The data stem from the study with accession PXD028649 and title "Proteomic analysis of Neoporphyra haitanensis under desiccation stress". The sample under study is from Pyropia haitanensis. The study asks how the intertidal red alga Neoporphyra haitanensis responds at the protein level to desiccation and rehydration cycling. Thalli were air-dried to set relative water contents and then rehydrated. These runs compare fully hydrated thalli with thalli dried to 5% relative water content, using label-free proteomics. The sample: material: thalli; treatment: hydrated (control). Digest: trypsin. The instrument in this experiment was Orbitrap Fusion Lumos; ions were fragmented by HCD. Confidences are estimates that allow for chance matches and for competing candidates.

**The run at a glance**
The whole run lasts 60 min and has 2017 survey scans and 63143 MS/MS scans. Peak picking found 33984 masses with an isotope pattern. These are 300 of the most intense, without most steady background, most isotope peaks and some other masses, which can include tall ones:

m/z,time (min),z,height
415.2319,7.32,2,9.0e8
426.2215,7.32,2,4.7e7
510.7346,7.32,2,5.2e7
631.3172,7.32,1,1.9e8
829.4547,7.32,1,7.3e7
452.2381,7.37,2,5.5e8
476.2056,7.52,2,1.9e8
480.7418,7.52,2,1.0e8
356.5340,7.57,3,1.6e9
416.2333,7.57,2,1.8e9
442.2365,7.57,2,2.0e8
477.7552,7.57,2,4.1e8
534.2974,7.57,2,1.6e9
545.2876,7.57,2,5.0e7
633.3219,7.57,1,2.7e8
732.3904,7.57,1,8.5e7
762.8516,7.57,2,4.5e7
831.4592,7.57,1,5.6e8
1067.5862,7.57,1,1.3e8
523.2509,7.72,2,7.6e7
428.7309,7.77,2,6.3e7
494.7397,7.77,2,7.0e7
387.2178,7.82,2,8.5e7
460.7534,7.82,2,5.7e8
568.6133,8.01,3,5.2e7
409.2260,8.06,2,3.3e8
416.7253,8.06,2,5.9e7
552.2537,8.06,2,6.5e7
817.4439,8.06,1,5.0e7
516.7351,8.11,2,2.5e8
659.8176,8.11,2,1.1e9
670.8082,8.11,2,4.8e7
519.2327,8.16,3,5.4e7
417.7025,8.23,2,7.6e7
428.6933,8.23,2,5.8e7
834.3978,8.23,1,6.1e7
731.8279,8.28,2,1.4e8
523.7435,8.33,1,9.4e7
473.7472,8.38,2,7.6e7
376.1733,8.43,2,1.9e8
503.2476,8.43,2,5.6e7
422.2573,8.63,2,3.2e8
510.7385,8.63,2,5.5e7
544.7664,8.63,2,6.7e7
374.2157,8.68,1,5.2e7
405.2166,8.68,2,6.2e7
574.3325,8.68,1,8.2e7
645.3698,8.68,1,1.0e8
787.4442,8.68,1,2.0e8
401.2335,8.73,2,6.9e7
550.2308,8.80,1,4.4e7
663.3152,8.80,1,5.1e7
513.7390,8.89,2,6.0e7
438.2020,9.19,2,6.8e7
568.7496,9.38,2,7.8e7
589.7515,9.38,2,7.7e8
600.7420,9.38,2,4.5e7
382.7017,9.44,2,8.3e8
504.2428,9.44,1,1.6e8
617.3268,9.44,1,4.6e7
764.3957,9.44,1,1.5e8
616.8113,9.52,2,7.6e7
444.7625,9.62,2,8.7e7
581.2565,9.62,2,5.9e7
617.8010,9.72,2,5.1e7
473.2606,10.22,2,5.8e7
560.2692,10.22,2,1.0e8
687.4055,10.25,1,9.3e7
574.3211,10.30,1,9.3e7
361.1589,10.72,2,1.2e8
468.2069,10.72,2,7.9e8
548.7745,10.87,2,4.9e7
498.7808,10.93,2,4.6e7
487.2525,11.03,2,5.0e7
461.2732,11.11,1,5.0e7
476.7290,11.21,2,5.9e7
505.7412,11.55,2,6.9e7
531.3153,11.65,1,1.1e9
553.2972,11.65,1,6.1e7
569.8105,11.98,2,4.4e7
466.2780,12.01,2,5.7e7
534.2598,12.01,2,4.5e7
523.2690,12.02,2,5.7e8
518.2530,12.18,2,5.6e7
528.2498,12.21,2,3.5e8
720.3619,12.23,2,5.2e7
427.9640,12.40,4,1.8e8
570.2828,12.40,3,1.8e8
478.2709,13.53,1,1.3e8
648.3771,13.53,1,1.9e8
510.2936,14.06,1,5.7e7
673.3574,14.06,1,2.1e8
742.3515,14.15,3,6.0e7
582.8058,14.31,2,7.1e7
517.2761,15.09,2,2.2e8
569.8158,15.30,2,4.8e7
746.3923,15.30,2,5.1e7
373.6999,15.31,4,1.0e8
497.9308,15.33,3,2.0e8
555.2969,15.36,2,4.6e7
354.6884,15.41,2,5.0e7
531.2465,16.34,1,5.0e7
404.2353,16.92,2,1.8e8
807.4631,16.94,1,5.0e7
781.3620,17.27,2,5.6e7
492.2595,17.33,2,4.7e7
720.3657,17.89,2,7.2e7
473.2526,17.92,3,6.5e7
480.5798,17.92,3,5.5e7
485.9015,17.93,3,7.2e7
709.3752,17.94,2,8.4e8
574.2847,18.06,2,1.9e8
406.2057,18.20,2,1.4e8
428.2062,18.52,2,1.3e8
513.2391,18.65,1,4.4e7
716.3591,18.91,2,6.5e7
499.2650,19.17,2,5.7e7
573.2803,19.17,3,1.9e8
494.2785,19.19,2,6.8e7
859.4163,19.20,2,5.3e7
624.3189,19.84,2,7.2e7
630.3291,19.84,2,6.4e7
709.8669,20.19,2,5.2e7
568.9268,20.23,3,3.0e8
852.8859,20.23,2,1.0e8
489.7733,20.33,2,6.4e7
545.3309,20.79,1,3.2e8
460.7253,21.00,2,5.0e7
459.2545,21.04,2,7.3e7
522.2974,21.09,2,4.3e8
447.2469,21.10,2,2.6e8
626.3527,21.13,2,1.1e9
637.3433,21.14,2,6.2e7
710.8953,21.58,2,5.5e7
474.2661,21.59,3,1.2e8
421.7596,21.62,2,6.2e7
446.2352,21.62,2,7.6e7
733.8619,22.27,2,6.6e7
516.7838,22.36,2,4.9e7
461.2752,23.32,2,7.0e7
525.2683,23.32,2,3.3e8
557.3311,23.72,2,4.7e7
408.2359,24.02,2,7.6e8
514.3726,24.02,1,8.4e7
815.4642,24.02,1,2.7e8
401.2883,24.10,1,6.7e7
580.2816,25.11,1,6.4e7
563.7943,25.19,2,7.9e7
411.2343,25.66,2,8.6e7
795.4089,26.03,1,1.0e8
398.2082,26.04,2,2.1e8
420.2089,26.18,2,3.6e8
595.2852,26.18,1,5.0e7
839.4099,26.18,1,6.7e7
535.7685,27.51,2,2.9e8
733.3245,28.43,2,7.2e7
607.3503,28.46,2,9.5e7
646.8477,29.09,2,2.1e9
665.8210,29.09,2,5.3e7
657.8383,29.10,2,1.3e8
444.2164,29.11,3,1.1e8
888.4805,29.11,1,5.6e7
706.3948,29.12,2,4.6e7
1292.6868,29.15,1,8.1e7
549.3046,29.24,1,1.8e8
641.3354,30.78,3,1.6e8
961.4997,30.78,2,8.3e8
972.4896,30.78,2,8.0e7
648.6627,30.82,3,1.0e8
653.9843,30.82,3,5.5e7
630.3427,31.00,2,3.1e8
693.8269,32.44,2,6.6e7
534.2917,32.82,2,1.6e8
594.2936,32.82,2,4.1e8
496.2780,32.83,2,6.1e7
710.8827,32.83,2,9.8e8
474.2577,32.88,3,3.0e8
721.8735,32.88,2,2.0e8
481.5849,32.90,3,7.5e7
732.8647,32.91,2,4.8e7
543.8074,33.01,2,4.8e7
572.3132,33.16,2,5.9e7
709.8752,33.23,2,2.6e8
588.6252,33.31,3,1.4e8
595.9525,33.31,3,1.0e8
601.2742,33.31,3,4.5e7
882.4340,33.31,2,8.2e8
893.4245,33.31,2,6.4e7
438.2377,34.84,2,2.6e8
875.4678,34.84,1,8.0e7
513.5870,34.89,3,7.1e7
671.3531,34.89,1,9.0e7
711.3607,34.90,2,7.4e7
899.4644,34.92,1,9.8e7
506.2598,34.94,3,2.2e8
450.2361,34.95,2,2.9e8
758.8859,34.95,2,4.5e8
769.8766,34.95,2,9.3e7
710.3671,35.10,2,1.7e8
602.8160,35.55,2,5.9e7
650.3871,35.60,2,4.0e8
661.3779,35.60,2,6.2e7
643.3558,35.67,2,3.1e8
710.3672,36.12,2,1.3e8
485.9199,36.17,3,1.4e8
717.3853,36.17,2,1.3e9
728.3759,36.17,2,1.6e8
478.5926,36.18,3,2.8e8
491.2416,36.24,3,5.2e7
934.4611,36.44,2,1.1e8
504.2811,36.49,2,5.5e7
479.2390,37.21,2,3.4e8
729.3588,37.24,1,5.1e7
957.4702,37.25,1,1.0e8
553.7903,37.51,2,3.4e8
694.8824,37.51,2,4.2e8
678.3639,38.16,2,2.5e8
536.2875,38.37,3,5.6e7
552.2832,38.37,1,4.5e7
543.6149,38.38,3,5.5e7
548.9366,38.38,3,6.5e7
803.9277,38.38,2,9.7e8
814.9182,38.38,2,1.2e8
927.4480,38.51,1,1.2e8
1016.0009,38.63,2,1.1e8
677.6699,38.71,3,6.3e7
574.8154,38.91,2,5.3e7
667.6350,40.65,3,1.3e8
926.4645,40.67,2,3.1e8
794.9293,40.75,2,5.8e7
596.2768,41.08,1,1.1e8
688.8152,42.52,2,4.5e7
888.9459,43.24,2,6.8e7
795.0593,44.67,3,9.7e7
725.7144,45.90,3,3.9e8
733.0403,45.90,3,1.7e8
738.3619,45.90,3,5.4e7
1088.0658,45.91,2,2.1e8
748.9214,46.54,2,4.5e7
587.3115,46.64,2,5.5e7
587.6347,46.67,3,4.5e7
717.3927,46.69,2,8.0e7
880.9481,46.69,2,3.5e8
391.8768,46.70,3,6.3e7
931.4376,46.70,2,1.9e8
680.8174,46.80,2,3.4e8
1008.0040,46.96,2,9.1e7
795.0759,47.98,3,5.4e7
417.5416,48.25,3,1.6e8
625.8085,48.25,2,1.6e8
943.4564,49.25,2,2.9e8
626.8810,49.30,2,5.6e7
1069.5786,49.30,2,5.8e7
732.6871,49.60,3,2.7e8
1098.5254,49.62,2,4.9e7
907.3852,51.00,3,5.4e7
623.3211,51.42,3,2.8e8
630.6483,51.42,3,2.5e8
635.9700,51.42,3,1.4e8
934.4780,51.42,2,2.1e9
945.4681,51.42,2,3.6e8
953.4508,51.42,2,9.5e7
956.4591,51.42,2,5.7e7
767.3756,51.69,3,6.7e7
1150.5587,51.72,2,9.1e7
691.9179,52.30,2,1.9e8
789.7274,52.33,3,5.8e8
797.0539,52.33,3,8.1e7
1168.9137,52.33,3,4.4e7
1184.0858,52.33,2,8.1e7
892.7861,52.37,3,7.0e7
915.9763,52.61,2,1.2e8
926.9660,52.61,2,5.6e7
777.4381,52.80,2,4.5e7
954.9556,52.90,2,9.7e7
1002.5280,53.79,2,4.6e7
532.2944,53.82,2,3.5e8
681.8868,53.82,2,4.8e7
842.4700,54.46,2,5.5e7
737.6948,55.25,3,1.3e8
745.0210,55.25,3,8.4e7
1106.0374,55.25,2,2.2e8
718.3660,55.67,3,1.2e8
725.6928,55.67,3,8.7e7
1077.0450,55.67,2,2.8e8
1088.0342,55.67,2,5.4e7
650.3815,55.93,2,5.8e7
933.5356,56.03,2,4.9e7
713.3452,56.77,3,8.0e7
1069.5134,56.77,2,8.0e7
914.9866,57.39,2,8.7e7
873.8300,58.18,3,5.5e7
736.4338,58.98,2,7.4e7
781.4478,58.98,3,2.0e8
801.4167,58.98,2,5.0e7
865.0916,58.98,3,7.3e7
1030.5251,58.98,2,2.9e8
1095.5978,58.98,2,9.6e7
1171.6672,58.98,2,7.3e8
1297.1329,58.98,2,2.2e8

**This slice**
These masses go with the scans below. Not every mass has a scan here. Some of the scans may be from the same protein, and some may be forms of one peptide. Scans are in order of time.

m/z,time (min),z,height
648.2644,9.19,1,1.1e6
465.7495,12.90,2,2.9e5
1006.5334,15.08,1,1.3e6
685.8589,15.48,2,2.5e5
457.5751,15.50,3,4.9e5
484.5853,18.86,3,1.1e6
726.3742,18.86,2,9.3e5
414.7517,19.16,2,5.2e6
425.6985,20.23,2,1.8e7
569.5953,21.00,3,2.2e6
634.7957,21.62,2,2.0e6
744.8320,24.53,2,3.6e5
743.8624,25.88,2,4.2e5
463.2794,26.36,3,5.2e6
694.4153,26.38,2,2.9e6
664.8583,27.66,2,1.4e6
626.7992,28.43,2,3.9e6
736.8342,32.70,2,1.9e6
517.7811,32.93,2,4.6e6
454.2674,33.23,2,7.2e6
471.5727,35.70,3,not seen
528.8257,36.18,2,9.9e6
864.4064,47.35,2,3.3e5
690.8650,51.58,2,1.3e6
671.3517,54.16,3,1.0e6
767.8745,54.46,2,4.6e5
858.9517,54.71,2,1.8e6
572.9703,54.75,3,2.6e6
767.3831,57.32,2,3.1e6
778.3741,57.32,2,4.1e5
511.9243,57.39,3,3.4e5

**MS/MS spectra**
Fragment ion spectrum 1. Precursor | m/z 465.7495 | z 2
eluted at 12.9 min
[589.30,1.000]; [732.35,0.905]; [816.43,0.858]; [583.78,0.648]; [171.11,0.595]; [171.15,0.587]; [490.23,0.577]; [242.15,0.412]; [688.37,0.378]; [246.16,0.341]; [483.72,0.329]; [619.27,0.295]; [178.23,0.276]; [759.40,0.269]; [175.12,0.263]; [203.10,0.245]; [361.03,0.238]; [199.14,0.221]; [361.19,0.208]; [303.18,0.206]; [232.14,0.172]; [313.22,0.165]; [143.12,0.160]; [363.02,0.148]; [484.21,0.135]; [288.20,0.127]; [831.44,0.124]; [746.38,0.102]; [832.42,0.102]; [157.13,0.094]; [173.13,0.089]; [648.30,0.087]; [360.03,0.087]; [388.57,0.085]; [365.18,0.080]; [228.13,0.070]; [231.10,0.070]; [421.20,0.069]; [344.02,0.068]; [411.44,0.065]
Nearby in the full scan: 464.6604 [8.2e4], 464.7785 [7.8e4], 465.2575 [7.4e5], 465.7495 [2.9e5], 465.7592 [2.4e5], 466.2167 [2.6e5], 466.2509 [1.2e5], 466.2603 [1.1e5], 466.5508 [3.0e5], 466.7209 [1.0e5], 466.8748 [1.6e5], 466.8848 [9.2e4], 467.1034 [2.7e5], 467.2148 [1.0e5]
Marked peaks: y_1 (175.12) | y_2 (246.16) | y_3 (361.19) | y_4 (490.23) | y_5 (619.27) | y_6 (732.35) | y_7 (831.44) | b_2 (199.14) | a_2 (171.15)
Proposed sequence: VVLEEDAR
Certainty: 0.99

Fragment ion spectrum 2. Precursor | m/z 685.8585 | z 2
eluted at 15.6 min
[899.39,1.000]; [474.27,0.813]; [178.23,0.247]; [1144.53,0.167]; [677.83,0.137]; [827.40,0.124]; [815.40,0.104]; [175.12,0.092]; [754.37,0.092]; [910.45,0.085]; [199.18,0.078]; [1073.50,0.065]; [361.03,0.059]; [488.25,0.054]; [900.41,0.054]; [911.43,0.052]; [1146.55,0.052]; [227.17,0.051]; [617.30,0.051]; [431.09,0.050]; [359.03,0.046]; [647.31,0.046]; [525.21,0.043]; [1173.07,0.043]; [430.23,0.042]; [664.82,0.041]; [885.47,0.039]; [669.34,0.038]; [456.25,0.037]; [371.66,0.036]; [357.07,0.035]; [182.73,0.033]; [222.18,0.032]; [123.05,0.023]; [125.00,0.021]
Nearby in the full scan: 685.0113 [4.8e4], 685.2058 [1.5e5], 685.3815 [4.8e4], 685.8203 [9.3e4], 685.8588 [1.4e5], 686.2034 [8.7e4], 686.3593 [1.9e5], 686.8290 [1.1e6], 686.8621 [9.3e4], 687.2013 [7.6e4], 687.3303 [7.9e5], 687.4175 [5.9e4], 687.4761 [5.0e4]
Marked peaks: y_1 (175.12) | y_4 (488.25) | y_5 (617.30) | y_8 (910.45) | y_9 (1073.50) | y_10 (1144.53) | b_2 (227.17) | a_2 (199.18)
Proposed sequence: IIAYGVHESPER
Certainty: 0.99

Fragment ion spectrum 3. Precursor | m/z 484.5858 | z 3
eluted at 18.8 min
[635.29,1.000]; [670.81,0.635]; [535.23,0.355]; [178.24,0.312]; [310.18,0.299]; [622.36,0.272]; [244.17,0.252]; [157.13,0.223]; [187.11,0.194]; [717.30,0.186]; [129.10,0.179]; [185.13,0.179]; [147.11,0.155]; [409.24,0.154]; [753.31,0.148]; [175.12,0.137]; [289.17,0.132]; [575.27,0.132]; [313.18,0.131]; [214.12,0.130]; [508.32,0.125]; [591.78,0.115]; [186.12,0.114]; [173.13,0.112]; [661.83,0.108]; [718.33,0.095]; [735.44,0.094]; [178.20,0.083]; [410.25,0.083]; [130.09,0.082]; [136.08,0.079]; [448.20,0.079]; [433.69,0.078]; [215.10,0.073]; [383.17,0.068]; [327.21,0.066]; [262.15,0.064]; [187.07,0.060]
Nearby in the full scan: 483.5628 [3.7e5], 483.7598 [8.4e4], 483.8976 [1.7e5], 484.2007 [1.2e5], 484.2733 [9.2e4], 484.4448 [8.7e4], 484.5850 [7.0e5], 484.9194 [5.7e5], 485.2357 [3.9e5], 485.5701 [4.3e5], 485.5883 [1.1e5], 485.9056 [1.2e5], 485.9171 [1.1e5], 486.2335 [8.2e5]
Marked peaks: y_1 (147.11) | y_2 (310.18) | y_3 (409.24) | y_4 (508.32) | y_5 (622.36) | y_6 (735.44) | b_6 (717.30) | y_1-H2O (129.10) | y_1-NH3 (130.09) | imm. Y (136.08)
Proposed sequence: NKDTEEINVVYK
Certainty: 0.98

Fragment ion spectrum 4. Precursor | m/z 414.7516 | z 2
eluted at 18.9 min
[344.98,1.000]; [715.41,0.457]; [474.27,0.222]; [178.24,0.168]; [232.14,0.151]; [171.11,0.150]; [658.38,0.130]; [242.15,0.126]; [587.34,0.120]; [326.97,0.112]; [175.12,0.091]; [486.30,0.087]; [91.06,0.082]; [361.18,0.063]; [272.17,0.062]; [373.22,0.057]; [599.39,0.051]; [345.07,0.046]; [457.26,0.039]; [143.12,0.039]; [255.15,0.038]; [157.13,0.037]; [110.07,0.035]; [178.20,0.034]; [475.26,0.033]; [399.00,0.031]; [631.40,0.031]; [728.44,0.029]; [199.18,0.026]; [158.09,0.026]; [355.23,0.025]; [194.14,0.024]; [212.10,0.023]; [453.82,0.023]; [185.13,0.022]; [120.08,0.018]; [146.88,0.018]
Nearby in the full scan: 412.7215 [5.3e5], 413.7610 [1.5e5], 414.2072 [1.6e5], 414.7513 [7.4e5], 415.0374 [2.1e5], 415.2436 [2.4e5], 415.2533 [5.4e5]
Marked peaks: y_1 (175.12) | y_2 (232.14) | y_3 (361.18) | y_4 (474.27) | y_6 (658.38) | y_7 (715.41) | b_2 (171.11) | b_3 (242.15) | b_4 (355.23) | y_1-NH3 (158.09) | a_2 (143.12)
Proposed sequence: IGAIIEGR
Certainty: 0.99

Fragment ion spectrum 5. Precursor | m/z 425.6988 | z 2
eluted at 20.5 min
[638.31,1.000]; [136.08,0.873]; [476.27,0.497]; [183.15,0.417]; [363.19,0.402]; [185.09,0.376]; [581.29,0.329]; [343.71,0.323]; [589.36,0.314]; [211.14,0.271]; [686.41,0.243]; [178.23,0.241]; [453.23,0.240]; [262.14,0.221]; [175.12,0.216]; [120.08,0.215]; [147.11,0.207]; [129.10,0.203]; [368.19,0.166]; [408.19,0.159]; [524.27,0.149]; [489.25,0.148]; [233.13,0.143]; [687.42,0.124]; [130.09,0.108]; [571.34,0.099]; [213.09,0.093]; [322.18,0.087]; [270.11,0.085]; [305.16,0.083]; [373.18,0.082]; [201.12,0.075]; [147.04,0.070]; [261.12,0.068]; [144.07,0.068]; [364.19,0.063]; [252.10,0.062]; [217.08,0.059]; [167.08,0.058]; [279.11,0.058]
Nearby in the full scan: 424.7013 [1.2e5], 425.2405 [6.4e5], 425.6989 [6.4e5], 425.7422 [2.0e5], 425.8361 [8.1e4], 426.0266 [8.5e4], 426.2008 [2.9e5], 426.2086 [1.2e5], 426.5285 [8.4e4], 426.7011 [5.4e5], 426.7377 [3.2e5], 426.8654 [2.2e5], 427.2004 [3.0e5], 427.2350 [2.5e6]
Marked peaks: y_1 (175.12) | y_2 (322.18) | y_3 (453.23) | y_4 (524.27) | y_5 (581.29) | y_6 (638.31) | y_7(2+) (368.19) | b_2 (213.09) | b_3 (270.11) | y_2-NH3 (305.16) | b_3-H2O (252.10) | a_2 (185.09) | imm. F (120.08)
Proposed sequence: DPGGAMFR
Certainty: 0.99

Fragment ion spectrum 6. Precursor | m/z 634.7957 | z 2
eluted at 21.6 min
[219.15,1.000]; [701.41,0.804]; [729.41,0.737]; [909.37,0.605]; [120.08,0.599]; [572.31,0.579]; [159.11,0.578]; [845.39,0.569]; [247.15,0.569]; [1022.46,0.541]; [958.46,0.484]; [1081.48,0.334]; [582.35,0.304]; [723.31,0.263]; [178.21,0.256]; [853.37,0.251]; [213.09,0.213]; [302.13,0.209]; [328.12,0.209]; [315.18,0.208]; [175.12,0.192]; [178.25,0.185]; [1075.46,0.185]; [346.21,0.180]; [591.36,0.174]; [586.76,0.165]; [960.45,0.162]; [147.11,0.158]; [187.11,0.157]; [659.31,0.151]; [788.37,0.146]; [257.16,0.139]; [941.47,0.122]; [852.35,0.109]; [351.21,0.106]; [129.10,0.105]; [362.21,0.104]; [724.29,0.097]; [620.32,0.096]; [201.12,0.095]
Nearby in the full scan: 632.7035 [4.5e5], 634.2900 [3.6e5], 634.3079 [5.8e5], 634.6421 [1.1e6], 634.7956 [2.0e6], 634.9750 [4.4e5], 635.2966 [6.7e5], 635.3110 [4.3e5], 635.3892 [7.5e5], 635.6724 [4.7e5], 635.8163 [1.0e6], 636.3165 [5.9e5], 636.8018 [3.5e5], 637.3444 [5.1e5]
Marked peaks: y_1 (147.11) | y_6 (723.31) | y_7 (852.35) | y_8 (909.37) | y_9 (1022.46) | b_2 (247.15) | y_6-CH4SO (659.31) | y_9-CH4SO (958.46) | a_2 (219.15) | imm. F (120.08)
Proposed sequence: FVLGEGEENM[Oxidation]K
Certainty: 0.99
Probable co-eluting peptide: TGRPLGFPDDGSEPEAQK, 3+, precursor 634.31. Ions: b_3 (315.18) | y_3 (346.21) | y_5 (572.31) | b_7 (729.41)

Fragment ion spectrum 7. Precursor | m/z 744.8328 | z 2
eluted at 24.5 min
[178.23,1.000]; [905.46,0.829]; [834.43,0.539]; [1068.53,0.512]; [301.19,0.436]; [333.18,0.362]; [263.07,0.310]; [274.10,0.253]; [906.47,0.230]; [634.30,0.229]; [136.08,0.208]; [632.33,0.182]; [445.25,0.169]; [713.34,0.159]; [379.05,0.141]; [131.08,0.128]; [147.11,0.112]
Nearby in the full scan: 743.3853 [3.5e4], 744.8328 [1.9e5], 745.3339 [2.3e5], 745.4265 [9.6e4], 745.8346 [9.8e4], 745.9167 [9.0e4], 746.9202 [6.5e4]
Marked peaks: y_1 (147.11) | y_3 (333.18) | y_6 (634.30) | y_8 (834.43) | y_9 (905.46) | y_10 (1068.53) | b_3 (274.10) | a_2 (131.08) | internal-DM[Oxidation] (263.07) | imm. Y (136.08)
Proposed sequence: SADM[Oxidation]YASIDSVADK
Certainty: 0.99

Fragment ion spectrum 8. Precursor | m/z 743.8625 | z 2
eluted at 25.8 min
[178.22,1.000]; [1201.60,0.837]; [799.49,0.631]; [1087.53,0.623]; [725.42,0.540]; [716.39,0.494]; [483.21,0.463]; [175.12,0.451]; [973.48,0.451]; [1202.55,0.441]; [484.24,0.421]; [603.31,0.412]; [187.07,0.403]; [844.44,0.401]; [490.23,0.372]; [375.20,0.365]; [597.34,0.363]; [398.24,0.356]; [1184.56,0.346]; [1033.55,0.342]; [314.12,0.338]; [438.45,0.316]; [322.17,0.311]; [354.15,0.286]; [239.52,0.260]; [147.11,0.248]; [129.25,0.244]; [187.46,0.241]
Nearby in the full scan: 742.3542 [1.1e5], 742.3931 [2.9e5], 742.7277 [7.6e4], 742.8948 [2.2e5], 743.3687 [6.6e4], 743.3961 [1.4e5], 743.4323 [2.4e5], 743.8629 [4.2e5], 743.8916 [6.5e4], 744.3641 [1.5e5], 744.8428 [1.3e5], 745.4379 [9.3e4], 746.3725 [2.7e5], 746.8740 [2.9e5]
Marked peaks: y_1 (175.12) | y_3 (375.20) | y_4 (490.23) | y_5 (603.31) | y_6 (716.39) | y_7 (844.44) | y_8 (973.48) | y_9 (1087.53) | y_10 (1201.60) | b_2 (187.07) | y_10-NH3 (1184.56)
Proposed sequence: DAVNNEQLLDAER
Certainty: 0.99

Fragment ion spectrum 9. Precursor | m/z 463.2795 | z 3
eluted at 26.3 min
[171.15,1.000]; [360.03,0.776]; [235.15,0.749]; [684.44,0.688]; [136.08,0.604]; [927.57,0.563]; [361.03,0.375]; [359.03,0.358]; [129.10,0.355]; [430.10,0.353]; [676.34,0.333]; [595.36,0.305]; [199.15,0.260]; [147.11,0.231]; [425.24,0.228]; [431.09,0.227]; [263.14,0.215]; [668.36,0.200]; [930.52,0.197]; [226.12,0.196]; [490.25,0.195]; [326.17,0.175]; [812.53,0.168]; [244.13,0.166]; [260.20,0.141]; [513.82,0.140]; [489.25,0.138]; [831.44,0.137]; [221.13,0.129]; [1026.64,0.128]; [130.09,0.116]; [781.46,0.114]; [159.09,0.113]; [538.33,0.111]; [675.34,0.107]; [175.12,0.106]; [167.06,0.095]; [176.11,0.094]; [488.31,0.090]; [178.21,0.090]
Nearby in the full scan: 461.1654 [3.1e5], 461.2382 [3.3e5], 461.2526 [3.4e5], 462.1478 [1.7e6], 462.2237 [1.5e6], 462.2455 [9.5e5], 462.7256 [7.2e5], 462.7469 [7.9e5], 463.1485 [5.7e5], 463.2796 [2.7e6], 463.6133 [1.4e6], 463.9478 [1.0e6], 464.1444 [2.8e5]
Marked peaks: y_1 (147.11) | y_2 (260.20) | y_4 (488.31) | y_6 (684.44) | y_7 (812.53) | y_8 (927.57) | y_9 (1026.64) | y_9(2+) (513.82) | y_10(2+) (595.36) | b_2 (199.15) | y_1-H2O (129.10) | y_1-NH3 (130.09) | a_2 (171.15) | internal-VY-CO (235.15) | internal-DK (244.13) | internal-VY (263.14) | internal-PVE (326.17) | internal-PVEV (425.24) | internal-PVEVI (538.33) | imm. Y (136.08)
Proposed sequence: VVYVDKPVEVIK
Certainty: 0.99

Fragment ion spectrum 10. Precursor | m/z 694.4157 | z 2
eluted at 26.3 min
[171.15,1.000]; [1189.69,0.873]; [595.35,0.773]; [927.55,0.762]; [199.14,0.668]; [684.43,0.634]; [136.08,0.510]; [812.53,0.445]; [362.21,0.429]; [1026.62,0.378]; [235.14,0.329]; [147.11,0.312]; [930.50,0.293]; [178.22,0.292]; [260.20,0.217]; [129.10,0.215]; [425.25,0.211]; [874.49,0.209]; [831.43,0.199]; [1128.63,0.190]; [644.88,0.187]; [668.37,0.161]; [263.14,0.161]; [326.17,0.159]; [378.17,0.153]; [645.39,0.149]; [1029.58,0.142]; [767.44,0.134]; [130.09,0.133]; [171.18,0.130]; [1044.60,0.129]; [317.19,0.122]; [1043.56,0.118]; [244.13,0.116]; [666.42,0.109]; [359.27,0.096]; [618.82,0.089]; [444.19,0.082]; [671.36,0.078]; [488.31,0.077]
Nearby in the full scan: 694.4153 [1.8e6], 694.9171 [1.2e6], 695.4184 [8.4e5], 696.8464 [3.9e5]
The same neutral mass as scan 9, at another charge and at about the same time. Recurring here: that scan's y_1, y_2, y_4, y_6, y_7, y_8, y_9 and y_10(2+).
Marked peaks: y_1 (147.11) | y_2 (260.20) | y_3 (359.27) | y_4 (488.31) | y_6 (684.43) | y_7 (812.53) | y_8 (927.55) | y_9 (1026.62) | y_10 (1189.69) | y_10(2+) (595.35) | y_11(2+) (644.88) | b_2 (199.14) | b_3 (362.21) | b_9 (1029.58) | b_10 (1128.63) | y_1-H2O (129.10) | y_1-NH3 (130.09) | y_6-H2O (666.42) | a_2 (171.15) | internal-VY-CO (235.14) | internal-DK (244.13) | internal-VY (263.14) | internal-PVE (326.17) | internal-YVD (378.17) | imm. Y (136.08)
Proposed sequence: VVYVDKPVEVIK
Certainty: 0.99

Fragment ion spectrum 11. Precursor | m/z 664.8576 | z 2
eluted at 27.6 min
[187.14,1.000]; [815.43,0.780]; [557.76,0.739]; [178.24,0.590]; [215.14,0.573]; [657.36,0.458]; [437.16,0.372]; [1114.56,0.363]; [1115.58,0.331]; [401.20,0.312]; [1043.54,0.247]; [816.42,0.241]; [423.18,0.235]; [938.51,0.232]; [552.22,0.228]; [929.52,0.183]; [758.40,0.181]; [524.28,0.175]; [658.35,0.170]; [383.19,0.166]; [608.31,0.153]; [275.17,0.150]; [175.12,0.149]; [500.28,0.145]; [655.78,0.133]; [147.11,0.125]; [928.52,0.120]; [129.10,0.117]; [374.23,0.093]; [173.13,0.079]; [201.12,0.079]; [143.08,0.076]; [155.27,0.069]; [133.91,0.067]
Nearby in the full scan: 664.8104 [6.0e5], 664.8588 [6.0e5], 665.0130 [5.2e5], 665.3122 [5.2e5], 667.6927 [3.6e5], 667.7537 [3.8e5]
Marked peaks: y_1 (147.11) | y_3 (275.17) | y_7 (657.36) | y_8 (758.40) | y_9 (815.43) | y_10 (928.52) | y_11 (1043.54) | y_12 (1114.56) | b_2 (215.14) | b_4 (401.20) | y_2-NH3 (201.12) | b_4-H2O (383.19) | a_2 (187.14)
Proposed sequence: TLADIGTPDAVGAK
Certainty: 0.99

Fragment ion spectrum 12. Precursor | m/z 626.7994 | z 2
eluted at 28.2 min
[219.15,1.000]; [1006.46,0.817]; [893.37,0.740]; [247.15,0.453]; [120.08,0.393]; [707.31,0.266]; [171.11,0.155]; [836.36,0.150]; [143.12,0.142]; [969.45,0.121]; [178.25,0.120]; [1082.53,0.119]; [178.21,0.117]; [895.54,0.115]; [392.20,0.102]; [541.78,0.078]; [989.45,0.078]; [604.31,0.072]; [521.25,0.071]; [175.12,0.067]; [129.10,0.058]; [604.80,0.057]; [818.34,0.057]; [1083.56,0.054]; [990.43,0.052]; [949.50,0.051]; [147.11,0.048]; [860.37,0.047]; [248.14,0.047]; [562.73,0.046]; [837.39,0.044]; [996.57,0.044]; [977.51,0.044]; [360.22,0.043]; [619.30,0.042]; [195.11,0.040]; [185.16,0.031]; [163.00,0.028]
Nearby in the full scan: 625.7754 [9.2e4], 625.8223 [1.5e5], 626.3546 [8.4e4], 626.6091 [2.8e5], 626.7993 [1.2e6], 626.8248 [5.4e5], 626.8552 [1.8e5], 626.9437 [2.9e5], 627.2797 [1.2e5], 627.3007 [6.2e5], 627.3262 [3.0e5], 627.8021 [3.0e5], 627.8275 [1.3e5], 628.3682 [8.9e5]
Against scan 6, the neutral mass is about 15.99 Da lighter. Shared peaks include that scan's b_2 and y_1. Moved by the same mass: that scan's y_6 to 707.31, y_7 to 836.36, y_8 to 893.37, y_9 to 1006.46.
Marked peaks: y_1 (147.11) | y_3 (392.20) | y_4 (521.25) | y_6 (707.31) | y_7 (836.36) | y_8 (893.37) | y_9 (1006.46) | b_2 (247.15) | b_3 (360.22) | y_1-H2O (129.10) | y_7-H2O (818.34) | a_2 (219.15) | internal-LG-CO (143.12) | internal-LG (171.11) | imm. F (120.08)
Proposed sequence: FVLGEGEENMK
Certainty: 0.99

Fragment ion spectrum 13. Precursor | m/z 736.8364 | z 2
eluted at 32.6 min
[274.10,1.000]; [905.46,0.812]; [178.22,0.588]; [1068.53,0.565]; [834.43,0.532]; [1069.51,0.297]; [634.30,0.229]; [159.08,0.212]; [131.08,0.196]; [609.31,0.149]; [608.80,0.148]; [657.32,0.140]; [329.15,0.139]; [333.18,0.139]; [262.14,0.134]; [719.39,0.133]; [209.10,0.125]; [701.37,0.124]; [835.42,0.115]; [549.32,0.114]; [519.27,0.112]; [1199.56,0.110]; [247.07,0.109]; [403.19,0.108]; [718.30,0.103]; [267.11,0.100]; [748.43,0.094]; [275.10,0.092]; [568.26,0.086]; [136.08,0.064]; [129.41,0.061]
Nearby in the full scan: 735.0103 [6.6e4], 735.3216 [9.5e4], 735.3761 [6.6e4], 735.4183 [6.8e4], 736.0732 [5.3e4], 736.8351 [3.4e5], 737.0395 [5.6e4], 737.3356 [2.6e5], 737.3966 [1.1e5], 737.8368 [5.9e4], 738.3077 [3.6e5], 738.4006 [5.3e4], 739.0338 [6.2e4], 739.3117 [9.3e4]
Compared with scan 7, this peptide measures about 15.99 Da lighter. Shared peaks include scan 7's b_3, y_3, y_6, y_8, y_9 and y_10.
Marked peaks: y_2 (262.14) | y_3 (333.18) | y_5 (519.27) | y_6 (634.30) | y_8 (834.43) | y_9 (905.46) | y_10 (1068.53) | y_11 (1199.56) | b_2 (159.08) | b_3 (274.10) | a_2 (131.08) | internal-SIDS (403.19) | imm. Y (136.08)
Proposed sequence: SADMYASIDSVADK
Certainty: 0.99

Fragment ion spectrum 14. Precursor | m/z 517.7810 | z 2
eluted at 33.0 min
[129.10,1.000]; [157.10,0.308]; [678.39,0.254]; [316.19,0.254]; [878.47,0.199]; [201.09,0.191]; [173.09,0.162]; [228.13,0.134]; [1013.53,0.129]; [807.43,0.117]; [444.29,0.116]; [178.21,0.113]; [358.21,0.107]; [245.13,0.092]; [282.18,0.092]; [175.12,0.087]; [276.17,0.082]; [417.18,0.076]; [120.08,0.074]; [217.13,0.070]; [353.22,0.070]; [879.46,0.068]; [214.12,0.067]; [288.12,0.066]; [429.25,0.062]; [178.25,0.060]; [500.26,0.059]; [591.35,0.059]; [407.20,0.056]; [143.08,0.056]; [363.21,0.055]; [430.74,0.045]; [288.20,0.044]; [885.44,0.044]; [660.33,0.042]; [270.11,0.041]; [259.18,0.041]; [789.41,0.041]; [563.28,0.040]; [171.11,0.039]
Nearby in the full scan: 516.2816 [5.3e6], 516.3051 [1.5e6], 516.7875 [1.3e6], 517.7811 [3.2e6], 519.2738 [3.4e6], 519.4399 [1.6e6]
Marked peaks: y_3 (316.19) | y_4 (444.29) | y_5 (591.35) | y_6 (678.39) | y_7 (807.43) | y_8 (878.47) | b_2 (157.10) | b_3 (228.13) | y_7-H2O (789.41) | y_8-H2O(2+) (430.74) | b_9-H2O (885.44) | a_2 (129.10) | internal-VA (171.11) | internal-AE-CO (173.09) | internal-AE (201.09) | internal-AES-H2O (270.11) | internal-FK (276.17) | internal-AES (288.12) | internal-SFK (363.21) | imm. F (120.08)
Proposed sequence: GVAESFKPSL
Certainty: 0.99

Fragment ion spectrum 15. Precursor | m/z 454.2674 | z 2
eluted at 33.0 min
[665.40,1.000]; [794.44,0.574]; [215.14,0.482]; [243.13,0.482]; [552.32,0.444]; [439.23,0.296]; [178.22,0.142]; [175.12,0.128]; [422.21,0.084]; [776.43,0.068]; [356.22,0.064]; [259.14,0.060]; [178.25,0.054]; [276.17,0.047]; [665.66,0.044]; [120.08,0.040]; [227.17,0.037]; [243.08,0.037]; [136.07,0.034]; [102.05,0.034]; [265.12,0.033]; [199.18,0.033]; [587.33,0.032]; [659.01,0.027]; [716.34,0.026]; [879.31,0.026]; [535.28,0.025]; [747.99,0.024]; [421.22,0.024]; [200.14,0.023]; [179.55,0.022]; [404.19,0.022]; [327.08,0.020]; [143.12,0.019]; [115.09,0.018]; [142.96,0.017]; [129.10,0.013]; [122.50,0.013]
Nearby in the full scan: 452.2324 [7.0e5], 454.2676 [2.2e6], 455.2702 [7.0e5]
Marked peaks: y_1 (175.12) | y_2 (276.17) | y_3 (439.23) | y_4 (552.32) | y_5 (665.40) | y_6 (794.44) | b_2 (243.13) | b_3 (356.22) | y_2-NH3 (259.14) | y_3-H2O (421.22) | y_3-NH3 (422.21) | y_6-H2O (776.43) | a_2 (215.14) | internal-LL-CO (199.18) | internal-LL (227.17) | internal-YT (265.12) | imm. E (102.05) | imm. Y (136.07)
Proposed sequence: IELLYTR
Certainty: 0.99

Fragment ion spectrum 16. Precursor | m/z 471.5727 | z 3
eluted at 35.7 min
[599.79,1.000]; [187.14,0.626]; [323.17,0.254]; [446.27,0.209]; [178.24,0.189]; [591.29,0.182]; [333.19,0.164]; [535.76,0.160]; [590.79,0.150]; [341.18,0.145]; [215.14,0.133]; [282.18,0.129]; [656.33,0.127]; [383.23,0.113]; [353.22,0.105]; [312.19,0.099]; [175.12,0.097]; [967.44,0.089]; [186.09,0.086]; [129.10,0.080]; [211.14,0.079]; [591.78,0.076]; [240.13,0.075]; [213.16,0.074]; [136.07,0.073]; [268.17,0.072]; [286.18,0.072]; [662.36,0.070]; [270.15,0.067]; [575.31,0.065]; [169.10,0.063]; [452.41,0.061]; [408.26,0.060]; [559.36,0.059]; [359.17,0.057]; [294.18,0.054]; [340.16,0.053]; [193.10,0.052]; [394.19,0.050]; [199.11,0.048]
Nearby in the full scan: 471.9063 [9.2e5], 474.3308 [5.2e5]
Marked peaks: y_1 (175.12) | y_3 (333.19) | y_4 (446.27) | y_5 (575.31) | y_6 (662.36) | y_10(2+) (535.76) | y_11(2+) (599.79) | y_12(2+) (656.33) | b_2 (215.14) | b_9 (967.44) | y_11-H2O(2+) (590.79) | a_2 (187.14) | y_11-H2O(2+) iso1 (591.29)
Proposed sequence: TLQESVASELASR and a sodium ion in place of a proton (+21.982 Da), position not fixed by the fragments
Certainty: 0.90

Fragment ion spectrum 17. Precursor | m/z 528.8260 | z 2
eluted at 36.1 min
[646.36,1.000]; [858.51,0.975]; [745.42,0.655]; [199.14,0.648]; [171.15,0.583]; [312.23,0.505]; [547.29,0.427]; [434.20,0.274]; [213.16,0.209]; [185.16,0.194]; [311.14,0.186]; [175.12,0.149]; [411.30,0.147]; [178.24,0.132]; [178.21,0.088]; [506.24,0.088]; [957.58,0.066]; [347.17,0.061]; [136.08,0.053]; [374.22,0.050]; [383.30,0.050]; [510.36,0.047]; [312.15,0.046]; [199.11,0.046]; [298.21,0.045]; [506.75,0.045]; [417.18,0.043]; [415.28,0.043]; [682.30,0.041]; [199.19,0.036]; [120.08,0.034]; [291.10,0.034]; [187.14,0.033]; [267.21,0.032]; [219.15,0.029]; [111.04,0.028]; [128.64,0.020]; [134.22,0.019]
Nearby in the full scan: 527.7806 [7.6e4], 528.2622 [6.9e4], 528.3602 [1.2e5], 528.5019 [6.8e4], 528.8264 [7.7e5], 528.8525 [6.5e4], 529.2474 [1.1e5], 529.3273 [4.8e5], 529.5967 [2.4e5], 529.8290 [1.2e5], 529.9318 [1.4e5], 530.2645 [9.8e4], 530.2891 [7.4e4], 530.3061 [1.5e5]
Marked peaks: y_1 (175.12) | y_3 (347.17) | y_4 (434.20) | y_5 (547.29) | y_6 (646.36) | y_7 (745.42) | y_8 (858.51) | y_9 (957.58) | b_2 (199.14) | b_3 (312.23) | b_4 (411.30) | b_5 (510.36) | y_4-NH3 (417.18) | a_2 (171.15) | internal-VL-CO (185.16) | internal-VL (213.16)
Proposed sequence: VVLVVISGDR
Certainty: 0.99

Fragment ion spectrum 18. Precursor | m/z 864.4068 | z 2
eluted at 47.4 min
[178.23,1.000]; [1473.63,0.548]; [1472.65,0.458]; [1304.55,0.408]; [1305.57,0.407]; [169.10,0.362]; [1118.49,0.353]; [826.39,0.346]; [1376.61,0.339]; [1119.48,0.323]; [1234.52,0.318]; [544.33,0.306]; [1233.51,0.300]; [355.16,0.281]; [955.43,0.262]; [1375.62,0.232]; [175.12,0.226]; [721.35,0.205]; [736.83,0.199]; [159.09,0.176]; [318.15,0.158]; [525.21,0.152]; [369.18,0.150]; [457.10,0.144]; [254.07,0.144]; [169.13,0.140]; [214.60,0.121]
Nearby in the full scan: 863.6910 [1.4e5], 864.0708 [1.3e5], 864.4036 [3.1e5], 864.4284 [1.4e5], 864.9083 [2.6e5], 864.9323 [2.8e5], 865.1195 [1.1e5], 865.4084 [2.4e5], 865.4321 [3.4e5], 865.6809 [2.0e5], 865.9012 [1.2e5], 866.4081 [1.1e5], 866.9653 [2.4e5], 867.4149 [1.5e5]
Marked peaks: y_1 (175.12) | y_7 (826.39) | y_8 (955.43) | y_9 (1118.49) | y_10 (1233.51) | y_11 (1304.55) | y_12 (1375.62) | y_13 (1472.65) | y_13(2+) (736.83) | internal-PAAD (355.16)
Proposed sequence: AALPAADYEFFENGGR
Certainty: 0.99

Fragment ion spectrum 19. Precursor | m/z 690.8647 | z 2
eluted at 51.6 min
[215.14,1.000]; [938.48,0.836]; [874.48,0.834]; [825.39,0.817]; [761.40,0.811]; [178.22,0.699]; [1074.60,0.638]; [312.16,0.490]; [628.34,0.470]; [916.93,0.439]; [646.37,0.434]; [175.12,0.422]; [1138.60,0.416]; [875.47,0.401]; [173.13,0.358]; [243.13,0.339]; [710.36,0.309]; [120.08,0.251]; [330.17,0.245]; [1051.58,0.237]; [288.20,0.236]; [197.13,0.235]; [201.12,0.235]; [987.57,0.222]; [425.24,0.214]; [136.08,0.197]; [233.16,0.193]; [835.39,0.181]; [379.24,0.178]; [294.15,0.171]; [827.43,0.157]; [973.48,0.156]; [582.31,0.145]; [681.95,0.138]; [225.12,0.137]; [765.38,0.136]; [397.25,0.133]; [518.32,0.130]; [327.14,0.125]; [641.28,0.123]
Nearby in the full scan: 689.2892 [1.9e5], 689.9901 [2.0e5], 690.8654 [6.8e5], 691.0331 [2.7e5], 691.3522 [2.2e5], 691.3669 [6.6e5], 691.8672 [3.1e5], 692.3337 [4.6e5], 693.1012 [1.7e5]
Marked peaks: y_1 (175.12) | y_2 (288.20) | y_4 (582.31) | y_5 (710.36) | y_6 (825.39) | y_7 (938.48) | y_8 (1051.58) | y_9 (1138.60) | b_2 (243.13) | b_3 (330.17) | y_5-CH4SO (646.37) | y_6-CH4SO (761.40) | y_7-CH4SO (874.48) | y_9-CH4SO (1074.60) | b_2-H2O (225.12) | b_3-H2O (312.16) | b_4-H2O (425.24) | a_2 (215.14) | internal-LS-CO (173.13) | internal-LS (201.12) | imm. F (120.08)
Proposed sequence: ELSLLDQM[Oxidation]FIR
Certainty: 0.99

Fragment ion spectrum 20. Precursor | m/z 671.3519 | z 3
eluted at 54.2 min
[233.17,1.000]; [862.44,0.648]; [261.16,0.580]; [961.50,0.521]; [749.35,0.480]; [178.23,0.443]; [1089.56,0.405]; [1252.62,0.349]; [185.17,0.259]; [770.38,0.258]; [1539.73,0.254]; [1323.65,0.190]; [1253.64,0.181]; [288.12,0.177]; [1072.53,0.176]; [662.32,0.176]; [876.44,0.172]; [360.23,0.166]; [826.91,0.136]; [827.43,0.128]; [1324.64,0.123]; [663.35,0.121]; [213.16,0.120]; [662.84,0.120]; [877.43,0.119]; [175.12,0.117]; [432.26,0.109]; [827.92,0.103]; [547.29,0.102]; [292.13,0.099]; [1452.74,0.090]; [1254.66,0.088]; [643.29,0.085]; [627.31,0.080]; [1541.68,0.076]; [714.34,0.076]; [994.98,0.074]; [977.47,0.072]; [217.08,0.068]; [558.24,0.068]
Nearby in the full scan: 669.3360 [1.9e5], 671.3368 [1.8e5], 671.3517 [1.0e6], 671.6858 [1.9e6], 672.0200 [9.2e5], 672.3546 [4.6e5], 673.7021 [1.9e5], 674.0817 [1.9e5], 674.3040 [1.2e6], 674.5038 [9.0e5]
Marked peaks: y_1 (175.12) | y_3 (432.26) | y_4 (547.29) | y_5 (662.32) | y_6 (749.35) | y_7 (862.44) | y_8 (961.50) | y_9 (1089.56) | y_10 (1252.62) | y_11 (1323.65) | y_13 (1539.73) | y_13(2+) (770.38) | y_14(2+) (826.91) | y_15(2+) (876.44) | b_2 (261.16) | b_3 (360.23) | y_9-NH3 (1072.53) | a_2 (233.17) | internal-IV-CO (185.17) | internal-IV (213.16) | internal-SE (217.08) | internal-SEA (288.12) | internal-YQ (292.13)
Proposed sequence: FIVISEAYQVLSDDEKR
Certainty: 0.99

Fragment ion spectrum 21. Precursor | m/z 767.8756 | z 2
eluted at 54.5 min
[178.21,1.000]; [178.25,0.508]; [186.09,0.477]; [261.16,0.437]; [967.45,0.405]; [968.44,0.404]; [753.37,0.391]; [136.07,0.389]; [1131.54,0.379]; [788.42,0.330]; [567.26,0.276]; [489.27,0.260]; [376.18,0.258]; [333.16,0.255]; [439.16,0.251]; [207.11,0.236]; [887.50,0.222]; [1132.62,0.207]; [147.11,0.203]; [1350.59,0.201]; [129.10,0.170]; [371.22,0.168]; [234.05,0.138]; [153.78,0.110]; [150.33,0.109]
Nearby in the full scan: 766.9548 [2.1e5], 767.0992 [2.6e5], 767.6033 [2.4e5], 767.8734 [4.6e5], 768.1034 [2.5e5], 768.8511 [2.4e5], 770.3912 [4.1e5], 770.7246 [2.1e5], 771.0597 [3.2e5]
Marked peaks: y_1 (147.11) | y_2 (261.16) | y_3 (376.18) | y_4 (489.27) | y_7 (788.42) | y_8 (887.50) | y_10 (1131.54) | b_2 (186.09) | b_3 (333.16) | y_1-H2O (129.10)
Proposed sequence: ANFADEVADILN[Deamidated]NK
Certainty: 0.95
Close rivals: ANFADEVADILNN[Deamidated]K, 0.05

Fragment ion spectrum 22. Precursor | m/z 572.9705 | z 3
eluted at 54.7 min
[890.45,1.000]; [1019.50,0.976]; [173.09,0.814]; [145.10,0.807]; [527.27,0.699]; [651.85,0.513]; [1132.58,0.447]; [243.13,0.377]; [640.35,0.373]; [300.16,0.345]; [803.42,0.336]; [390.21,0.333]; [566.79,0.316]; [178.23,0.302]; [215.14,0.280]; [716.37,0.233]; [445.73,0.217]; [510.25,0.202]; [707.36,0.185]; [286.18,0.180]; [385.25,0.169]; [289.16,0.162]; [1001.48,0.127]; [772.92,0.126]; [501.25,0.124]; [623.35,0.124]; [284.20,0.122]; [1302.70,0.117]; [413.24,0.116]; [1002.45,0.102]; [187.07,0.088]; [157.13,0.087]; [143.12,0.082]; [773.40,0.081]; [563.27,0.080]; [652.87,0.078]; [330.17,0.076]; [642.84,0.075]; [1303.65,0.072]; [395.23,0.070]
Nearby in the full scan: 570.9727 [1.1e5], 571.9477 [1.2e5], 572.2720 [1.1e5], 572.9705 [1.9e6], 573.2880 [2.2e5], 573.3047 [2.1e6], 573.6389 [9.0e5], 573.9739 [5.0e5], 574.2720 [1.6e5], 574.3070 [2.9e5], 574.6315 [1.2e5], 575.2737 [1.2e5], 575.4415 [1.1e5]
Marked peaks: y_3 (289.16) | y_4 (390.21) | y_5 (527.27) | y_6 (640.35) | y_7 (803.42) | y_8 (890.45) | y_8(2+) (445.73) | y_9 (1019.50) | y_9(2+) (510.25) | y_10 (1132.58) | y_10(2+) (566.79) | y_11(2+) (623.35) | y_12 (1302.70) | y_12(2+) (651.85) | y_13(2+) (716.37) | y_14(2+) (772.92) | b_2 (173.09) | b_3 (286.18) | y_9-H2O (1001.48) | y_9-H2O(2+) (501.25) | y_12-H2O(2+) (642.84) | y_13-H2O(2+) (707.36) | a_2 (145.10) | internal-LE-CO (215.14) | internal-LE (243.13) | internal-GLL (284.20) | internal-LEG (300.16) | internal-LES (330.17)
Proposed sequence: TALEGLLESYIHTGGR
Certainty: 0.80
Close rivals: TAIEGLLESYIHTGGR, 0.20

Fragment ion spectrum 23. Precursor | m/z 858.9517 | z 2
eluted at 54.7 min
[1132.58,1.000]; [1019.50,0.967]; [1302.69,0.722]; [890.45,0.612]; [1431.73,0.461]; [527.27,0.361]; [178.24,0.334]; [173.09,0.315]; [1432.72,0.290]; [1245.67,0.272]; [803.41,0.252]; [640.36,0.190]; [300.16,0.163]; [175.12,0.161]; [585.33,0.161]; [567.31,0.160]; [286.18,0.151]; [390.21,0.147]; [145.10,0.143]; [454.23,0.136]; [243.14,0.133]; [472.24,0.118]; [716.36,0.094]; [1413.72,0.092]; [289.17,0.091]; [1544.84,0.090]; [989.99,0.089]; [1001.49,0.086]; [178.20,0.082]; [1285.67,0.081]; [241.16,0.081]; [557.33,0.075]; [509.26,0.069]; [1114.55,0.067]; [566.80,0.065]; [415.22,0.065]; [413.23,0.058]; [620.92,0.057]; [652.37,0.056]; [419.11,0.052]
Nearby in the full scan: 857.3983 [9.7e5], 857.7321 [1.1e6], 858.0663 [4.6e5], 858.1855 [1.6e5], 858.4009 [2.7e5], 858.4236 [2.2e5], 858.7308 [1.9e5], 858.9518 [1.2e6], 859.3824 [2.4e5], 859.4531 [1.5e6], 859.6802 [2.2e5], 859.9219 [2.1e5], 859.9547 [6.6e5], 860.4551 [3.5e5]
Marked peaks: y_1 (175.12) | y_3 (289.17) | y_4 (390.21) | y_5 (527.27) | y_6 (640.36) | y_7 (803.41) | y_8 (890.45) | y_9 (1019.50) | y_10 (1132.58) | y_10(2+) (566.80) | y_11 (1245.67) | y_12 (1302.69) | y_13 (1431.73) | y_13(2+) (716.36) | b_2 (173.09) | b_3 (286.18) | b_4 (415.22) | b_5 (472.24) | b_6 (585.33) | y_5-H2O (509.26) | y_9-H2O (1001.49) | y_12-NH3 (1285.67) | y_13-H2O (1413.72) | b_5-H2O (454.23) | b_6-H2O (567.31) | a_2 (145.10) | internal-LE (243.14) | internal-LEG (300.16)
Proposed sequence: TALEGLLESYIHTGGR
Certainty: 0.80
Close rivals: TAIEGLLESYIHTGGR, 0.20

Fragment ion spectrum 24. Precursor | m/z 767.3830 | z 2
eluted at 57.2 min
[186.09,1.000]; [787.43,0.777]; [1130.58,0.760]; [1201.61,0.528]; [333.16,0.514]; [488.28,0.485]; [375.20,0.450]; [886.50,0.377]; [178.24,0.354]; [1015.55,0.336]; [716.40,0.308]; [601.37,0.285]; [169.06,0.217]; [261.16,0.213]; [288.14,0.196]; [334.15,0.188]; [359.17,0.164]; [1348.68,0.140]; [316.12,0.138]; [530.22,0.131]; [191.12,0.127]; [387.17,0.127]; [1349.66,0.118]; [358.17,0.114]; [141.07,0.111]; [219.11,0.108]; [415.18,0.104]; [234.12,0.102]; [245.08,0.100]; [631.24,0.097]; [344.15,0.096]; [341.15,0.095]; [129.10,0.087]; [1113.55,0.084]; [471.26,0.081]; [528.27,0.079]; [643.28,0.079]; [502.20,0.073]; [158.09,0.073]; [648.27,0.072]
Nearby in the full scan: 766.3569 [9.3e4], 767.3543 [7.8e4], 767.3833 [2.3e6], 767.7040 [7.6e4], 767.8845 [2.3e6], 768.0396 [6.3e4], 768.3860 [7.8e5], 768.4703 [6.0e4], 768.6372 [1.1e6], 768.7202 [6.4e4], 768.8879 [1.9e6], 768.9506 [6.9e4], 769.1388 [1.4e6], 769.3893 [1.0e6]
Compared with scan 21, the neutral mass is about 0.99 Da lighter. The peaks in common include that scan's b_2, b_3 and y_2. Moved by the same mass: scan 21's y_3 to 375.20, y_4 to 488.28, y_7 to 787.43, y_8 to 886.50, y_10 to 1130.58.
Marked peaks: y_2 (261.16) | y_3 (375.20) | y_4 (488.28) | y_5 (601.37) | y_6 (716.40) | y_7 (787.43) | y_8 (886.50) | y_9 (1015.55) | y_10 (1130.58) | y_11 (1201.61) | y_12 (1348.68) | b_2 (186.09) | b_3 (333.16) | y_1-H2O (129.10) | y_4-NH3 (471.26) | y_10-NH3 (1113.55) | b_2-NH3 (169.06) | b_4-NH3 (387.17) | b_6-NH3 (631.24) | a_2 (158.09) | internal-FA-CO (191.12) | internal-FA (219.11) | internal-DE (245.08) | internal-DEV (344.15) | internal-ADEV (415.18)
Proposed sequence: ANFADEVADILNNK
Certainty: 0.99

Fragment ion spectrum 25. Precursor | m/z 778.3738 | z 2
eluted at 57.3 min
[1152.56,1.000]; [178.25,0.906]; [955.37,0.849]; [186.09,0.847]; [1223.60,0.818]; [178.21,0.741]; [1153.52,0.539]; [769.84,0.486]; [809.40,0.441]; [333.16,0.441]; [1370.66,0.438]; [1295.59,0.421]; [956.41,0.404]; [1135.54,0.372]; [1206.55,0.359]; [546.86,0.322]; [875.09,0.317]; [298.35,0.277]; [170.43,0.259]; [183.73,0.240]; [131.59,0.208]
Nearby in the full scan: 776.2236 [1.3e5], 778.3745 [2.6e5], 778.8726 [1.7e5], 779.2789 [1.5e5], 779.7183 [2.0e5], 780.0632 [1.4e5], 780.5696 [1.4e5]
Marked peaks: y_7 (809.40) | y_10 (1152.56) | y_11 (1223.60) | y_12 (1370.66) | b_2 (186.09) | b_3 (333.16) | b_9 (955.37) | b_12 (1295.59) | y_10-NH3 (1135.54) | y_11-NH3 (1206.55)
Proposed sequence: ANFADEVADILNNK plus a sodium ion in place of a proton (+21.982 Da), site not determined
Certainty: 0.40

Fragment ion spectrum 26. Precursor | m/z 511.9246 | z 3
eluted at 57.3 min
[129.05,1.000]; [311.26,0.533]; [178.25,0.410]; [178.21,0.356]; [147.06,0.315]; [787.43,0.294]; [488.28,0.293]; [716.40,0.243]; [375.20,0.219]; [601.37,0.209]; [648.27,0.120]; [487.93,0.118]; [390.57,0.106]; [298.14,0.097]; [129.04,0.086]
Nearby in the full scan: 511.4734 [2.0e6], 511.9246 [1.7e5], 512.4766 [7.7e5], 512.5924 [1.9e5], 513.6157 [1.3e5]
Same neutral mass as scan 24, at another charge and at about the same time. Recurring here: scan 24's y_3, y_4, y_5, y_6 and y_7.
Marked peaks: y_3 (375.20) | y_4 (488.28) | y_5 (601.37) | y_6 (716.40) | y_7 (787.43) | b_6 (648.27)
Proposed sequence: ANFADEVADILNNK
Certainty: 0.90

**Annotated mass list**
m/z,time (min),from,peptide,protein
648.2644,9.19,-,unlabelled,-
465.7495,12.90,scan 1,VVLEEDAR,Uncharacterized protein (A0ACC3C8M5)
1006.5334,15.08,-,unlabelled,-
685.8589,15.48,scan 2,IIAYGVHESPER,Uncharacterized protein (A0ACC3CIH6)
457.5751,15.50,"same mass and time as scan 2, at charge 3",IIAYGVHESPER,Uncharacterized protein (A0ACC3CIH6)
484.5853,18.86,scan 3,NKDTEEINVVYK,Uncharacterized protein (A0ACC3BL97)
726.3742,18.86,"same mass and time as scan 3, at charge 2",NKDTEEINVVYK,Uncharacterized protein (A0ACC3BL97)
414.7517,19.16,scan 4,IGAIIEGR,tsf
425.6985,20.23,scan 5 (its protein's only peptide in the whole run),DPGGAMFR,Uncharacterized protein (A0ACC3C4A1) (rests on one peptide)
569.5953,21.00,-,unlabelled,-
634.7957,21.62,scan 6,FVLGEGEENM[Oxidation]K,tsf
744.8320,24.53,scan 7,SADM[Oxidation]YASIDSVADK,Uncharacterized protein (A0ACC3BL97)
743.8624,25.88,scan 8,DAVNNEQLLDAER,Uncharacterized protein (A0ACC3C8M5)
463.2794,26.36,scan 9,VVYVDKPVEVIK,Uncharacterized protein (A0ACC3BQH6)
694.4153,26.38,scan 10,VVYVDKPVEVIK,Uncharacterized protein (A0ACC3BQH6)
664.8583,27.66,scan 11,TLADIGTPDAVGAK,Uncharacterized protein (A0ACC3CF73)
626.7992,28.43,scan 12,FVLGEGEENMK,tsf
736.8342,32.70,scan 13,SADMYASIDSVADK,Uncharacterized protein (A0ACC3BL97)
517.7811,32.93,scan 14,GVAESFKPSL,Uncharacterized protein (A0ACC3CF73)
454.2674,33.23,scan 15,IELLYTR,Uncharacterized protein (A0ACC3CHW7)
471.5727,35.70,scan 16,TLQESVASELASR with a sodium ion in place of a proton (+21.982 Da) (unlocalised),Uncharacterized protein (A0ACC3CHW7)
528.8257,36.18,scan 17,VVLVVISGDR,Uncharacterized protein (A0ACC3CHW7)
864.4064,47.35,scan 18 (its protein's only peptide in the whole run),AALPAADYEFFENGGR,Uncharacterized protein (A0ACC3BUJ0) (rests on one peptide)
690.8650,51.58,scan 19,ELSLLDQM[Oxidation]FIR,tsf
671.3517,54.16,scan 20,FIVISEAYQVLSDDEKR,Uncharacterized protein (A0ACC3C8M5)
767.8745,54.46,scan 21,ANFADEVADILN[Deamidated]NK (site uncertain),tsf
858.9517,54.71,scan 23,TALEGLLESYIHTGGR (I or L uncertain),tsf
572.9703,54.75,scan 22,TALEGLLESYIHTGGR (I or L uncertain),tsf
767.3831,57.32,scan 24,ANFADEVADILNNK,tsf
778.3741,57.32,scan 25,"ANFADEVADILNNK and a sodium ion in place of a proton (+21.982 Da), position not fixed by the fragments (only a guess)","tsf, if the peptide is right"
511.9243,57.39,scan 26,ANFADEVADILNNK,tsf

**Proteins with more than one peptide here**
- Scans 1, 8 and 20: 3 peptides of Uncharacterized protein (I4F81_009159, A0ACC3C8M5, Pyropia yezoensis). These scans cover residues 245-252, 324-340 and 349-361 of its 628 residues.
- Scans 3, 7 and 13: 2 peptides of Uncharacterized protein (I4F81_001090, A0ACC3BL97, Pyropia yezoensis). These scans cover residues 136-149 and 247-258 of its 273 residues.
- Scans 4, 6, 12, 19, 21, 22, 23, 24 and 26: 5 peptides of Multifunctional fusion protein (tsf, M9PRZ8, Pyropia haitanensis). These scans cover residues 57-72, 143-150, 157-167 and 196-220 of its 220 residues. Scan 25 may belong here too.
- Scans 11 and 14: 2 peptides of Uncharacterized protein (I4F81_011314, A0ACC3CF73, Pyropia yezoensis). These scans cover residues 144-157 and 223-232 of its 232 residues.
- Scans 15, 16 and 17: 3 peptides of Uncharacterized protein (I4F81_012240, A0ACC3CHW7, Pyropia yezoensis). These scans cover residues 131-140, 222-228 and 311-323 of its 366 residues.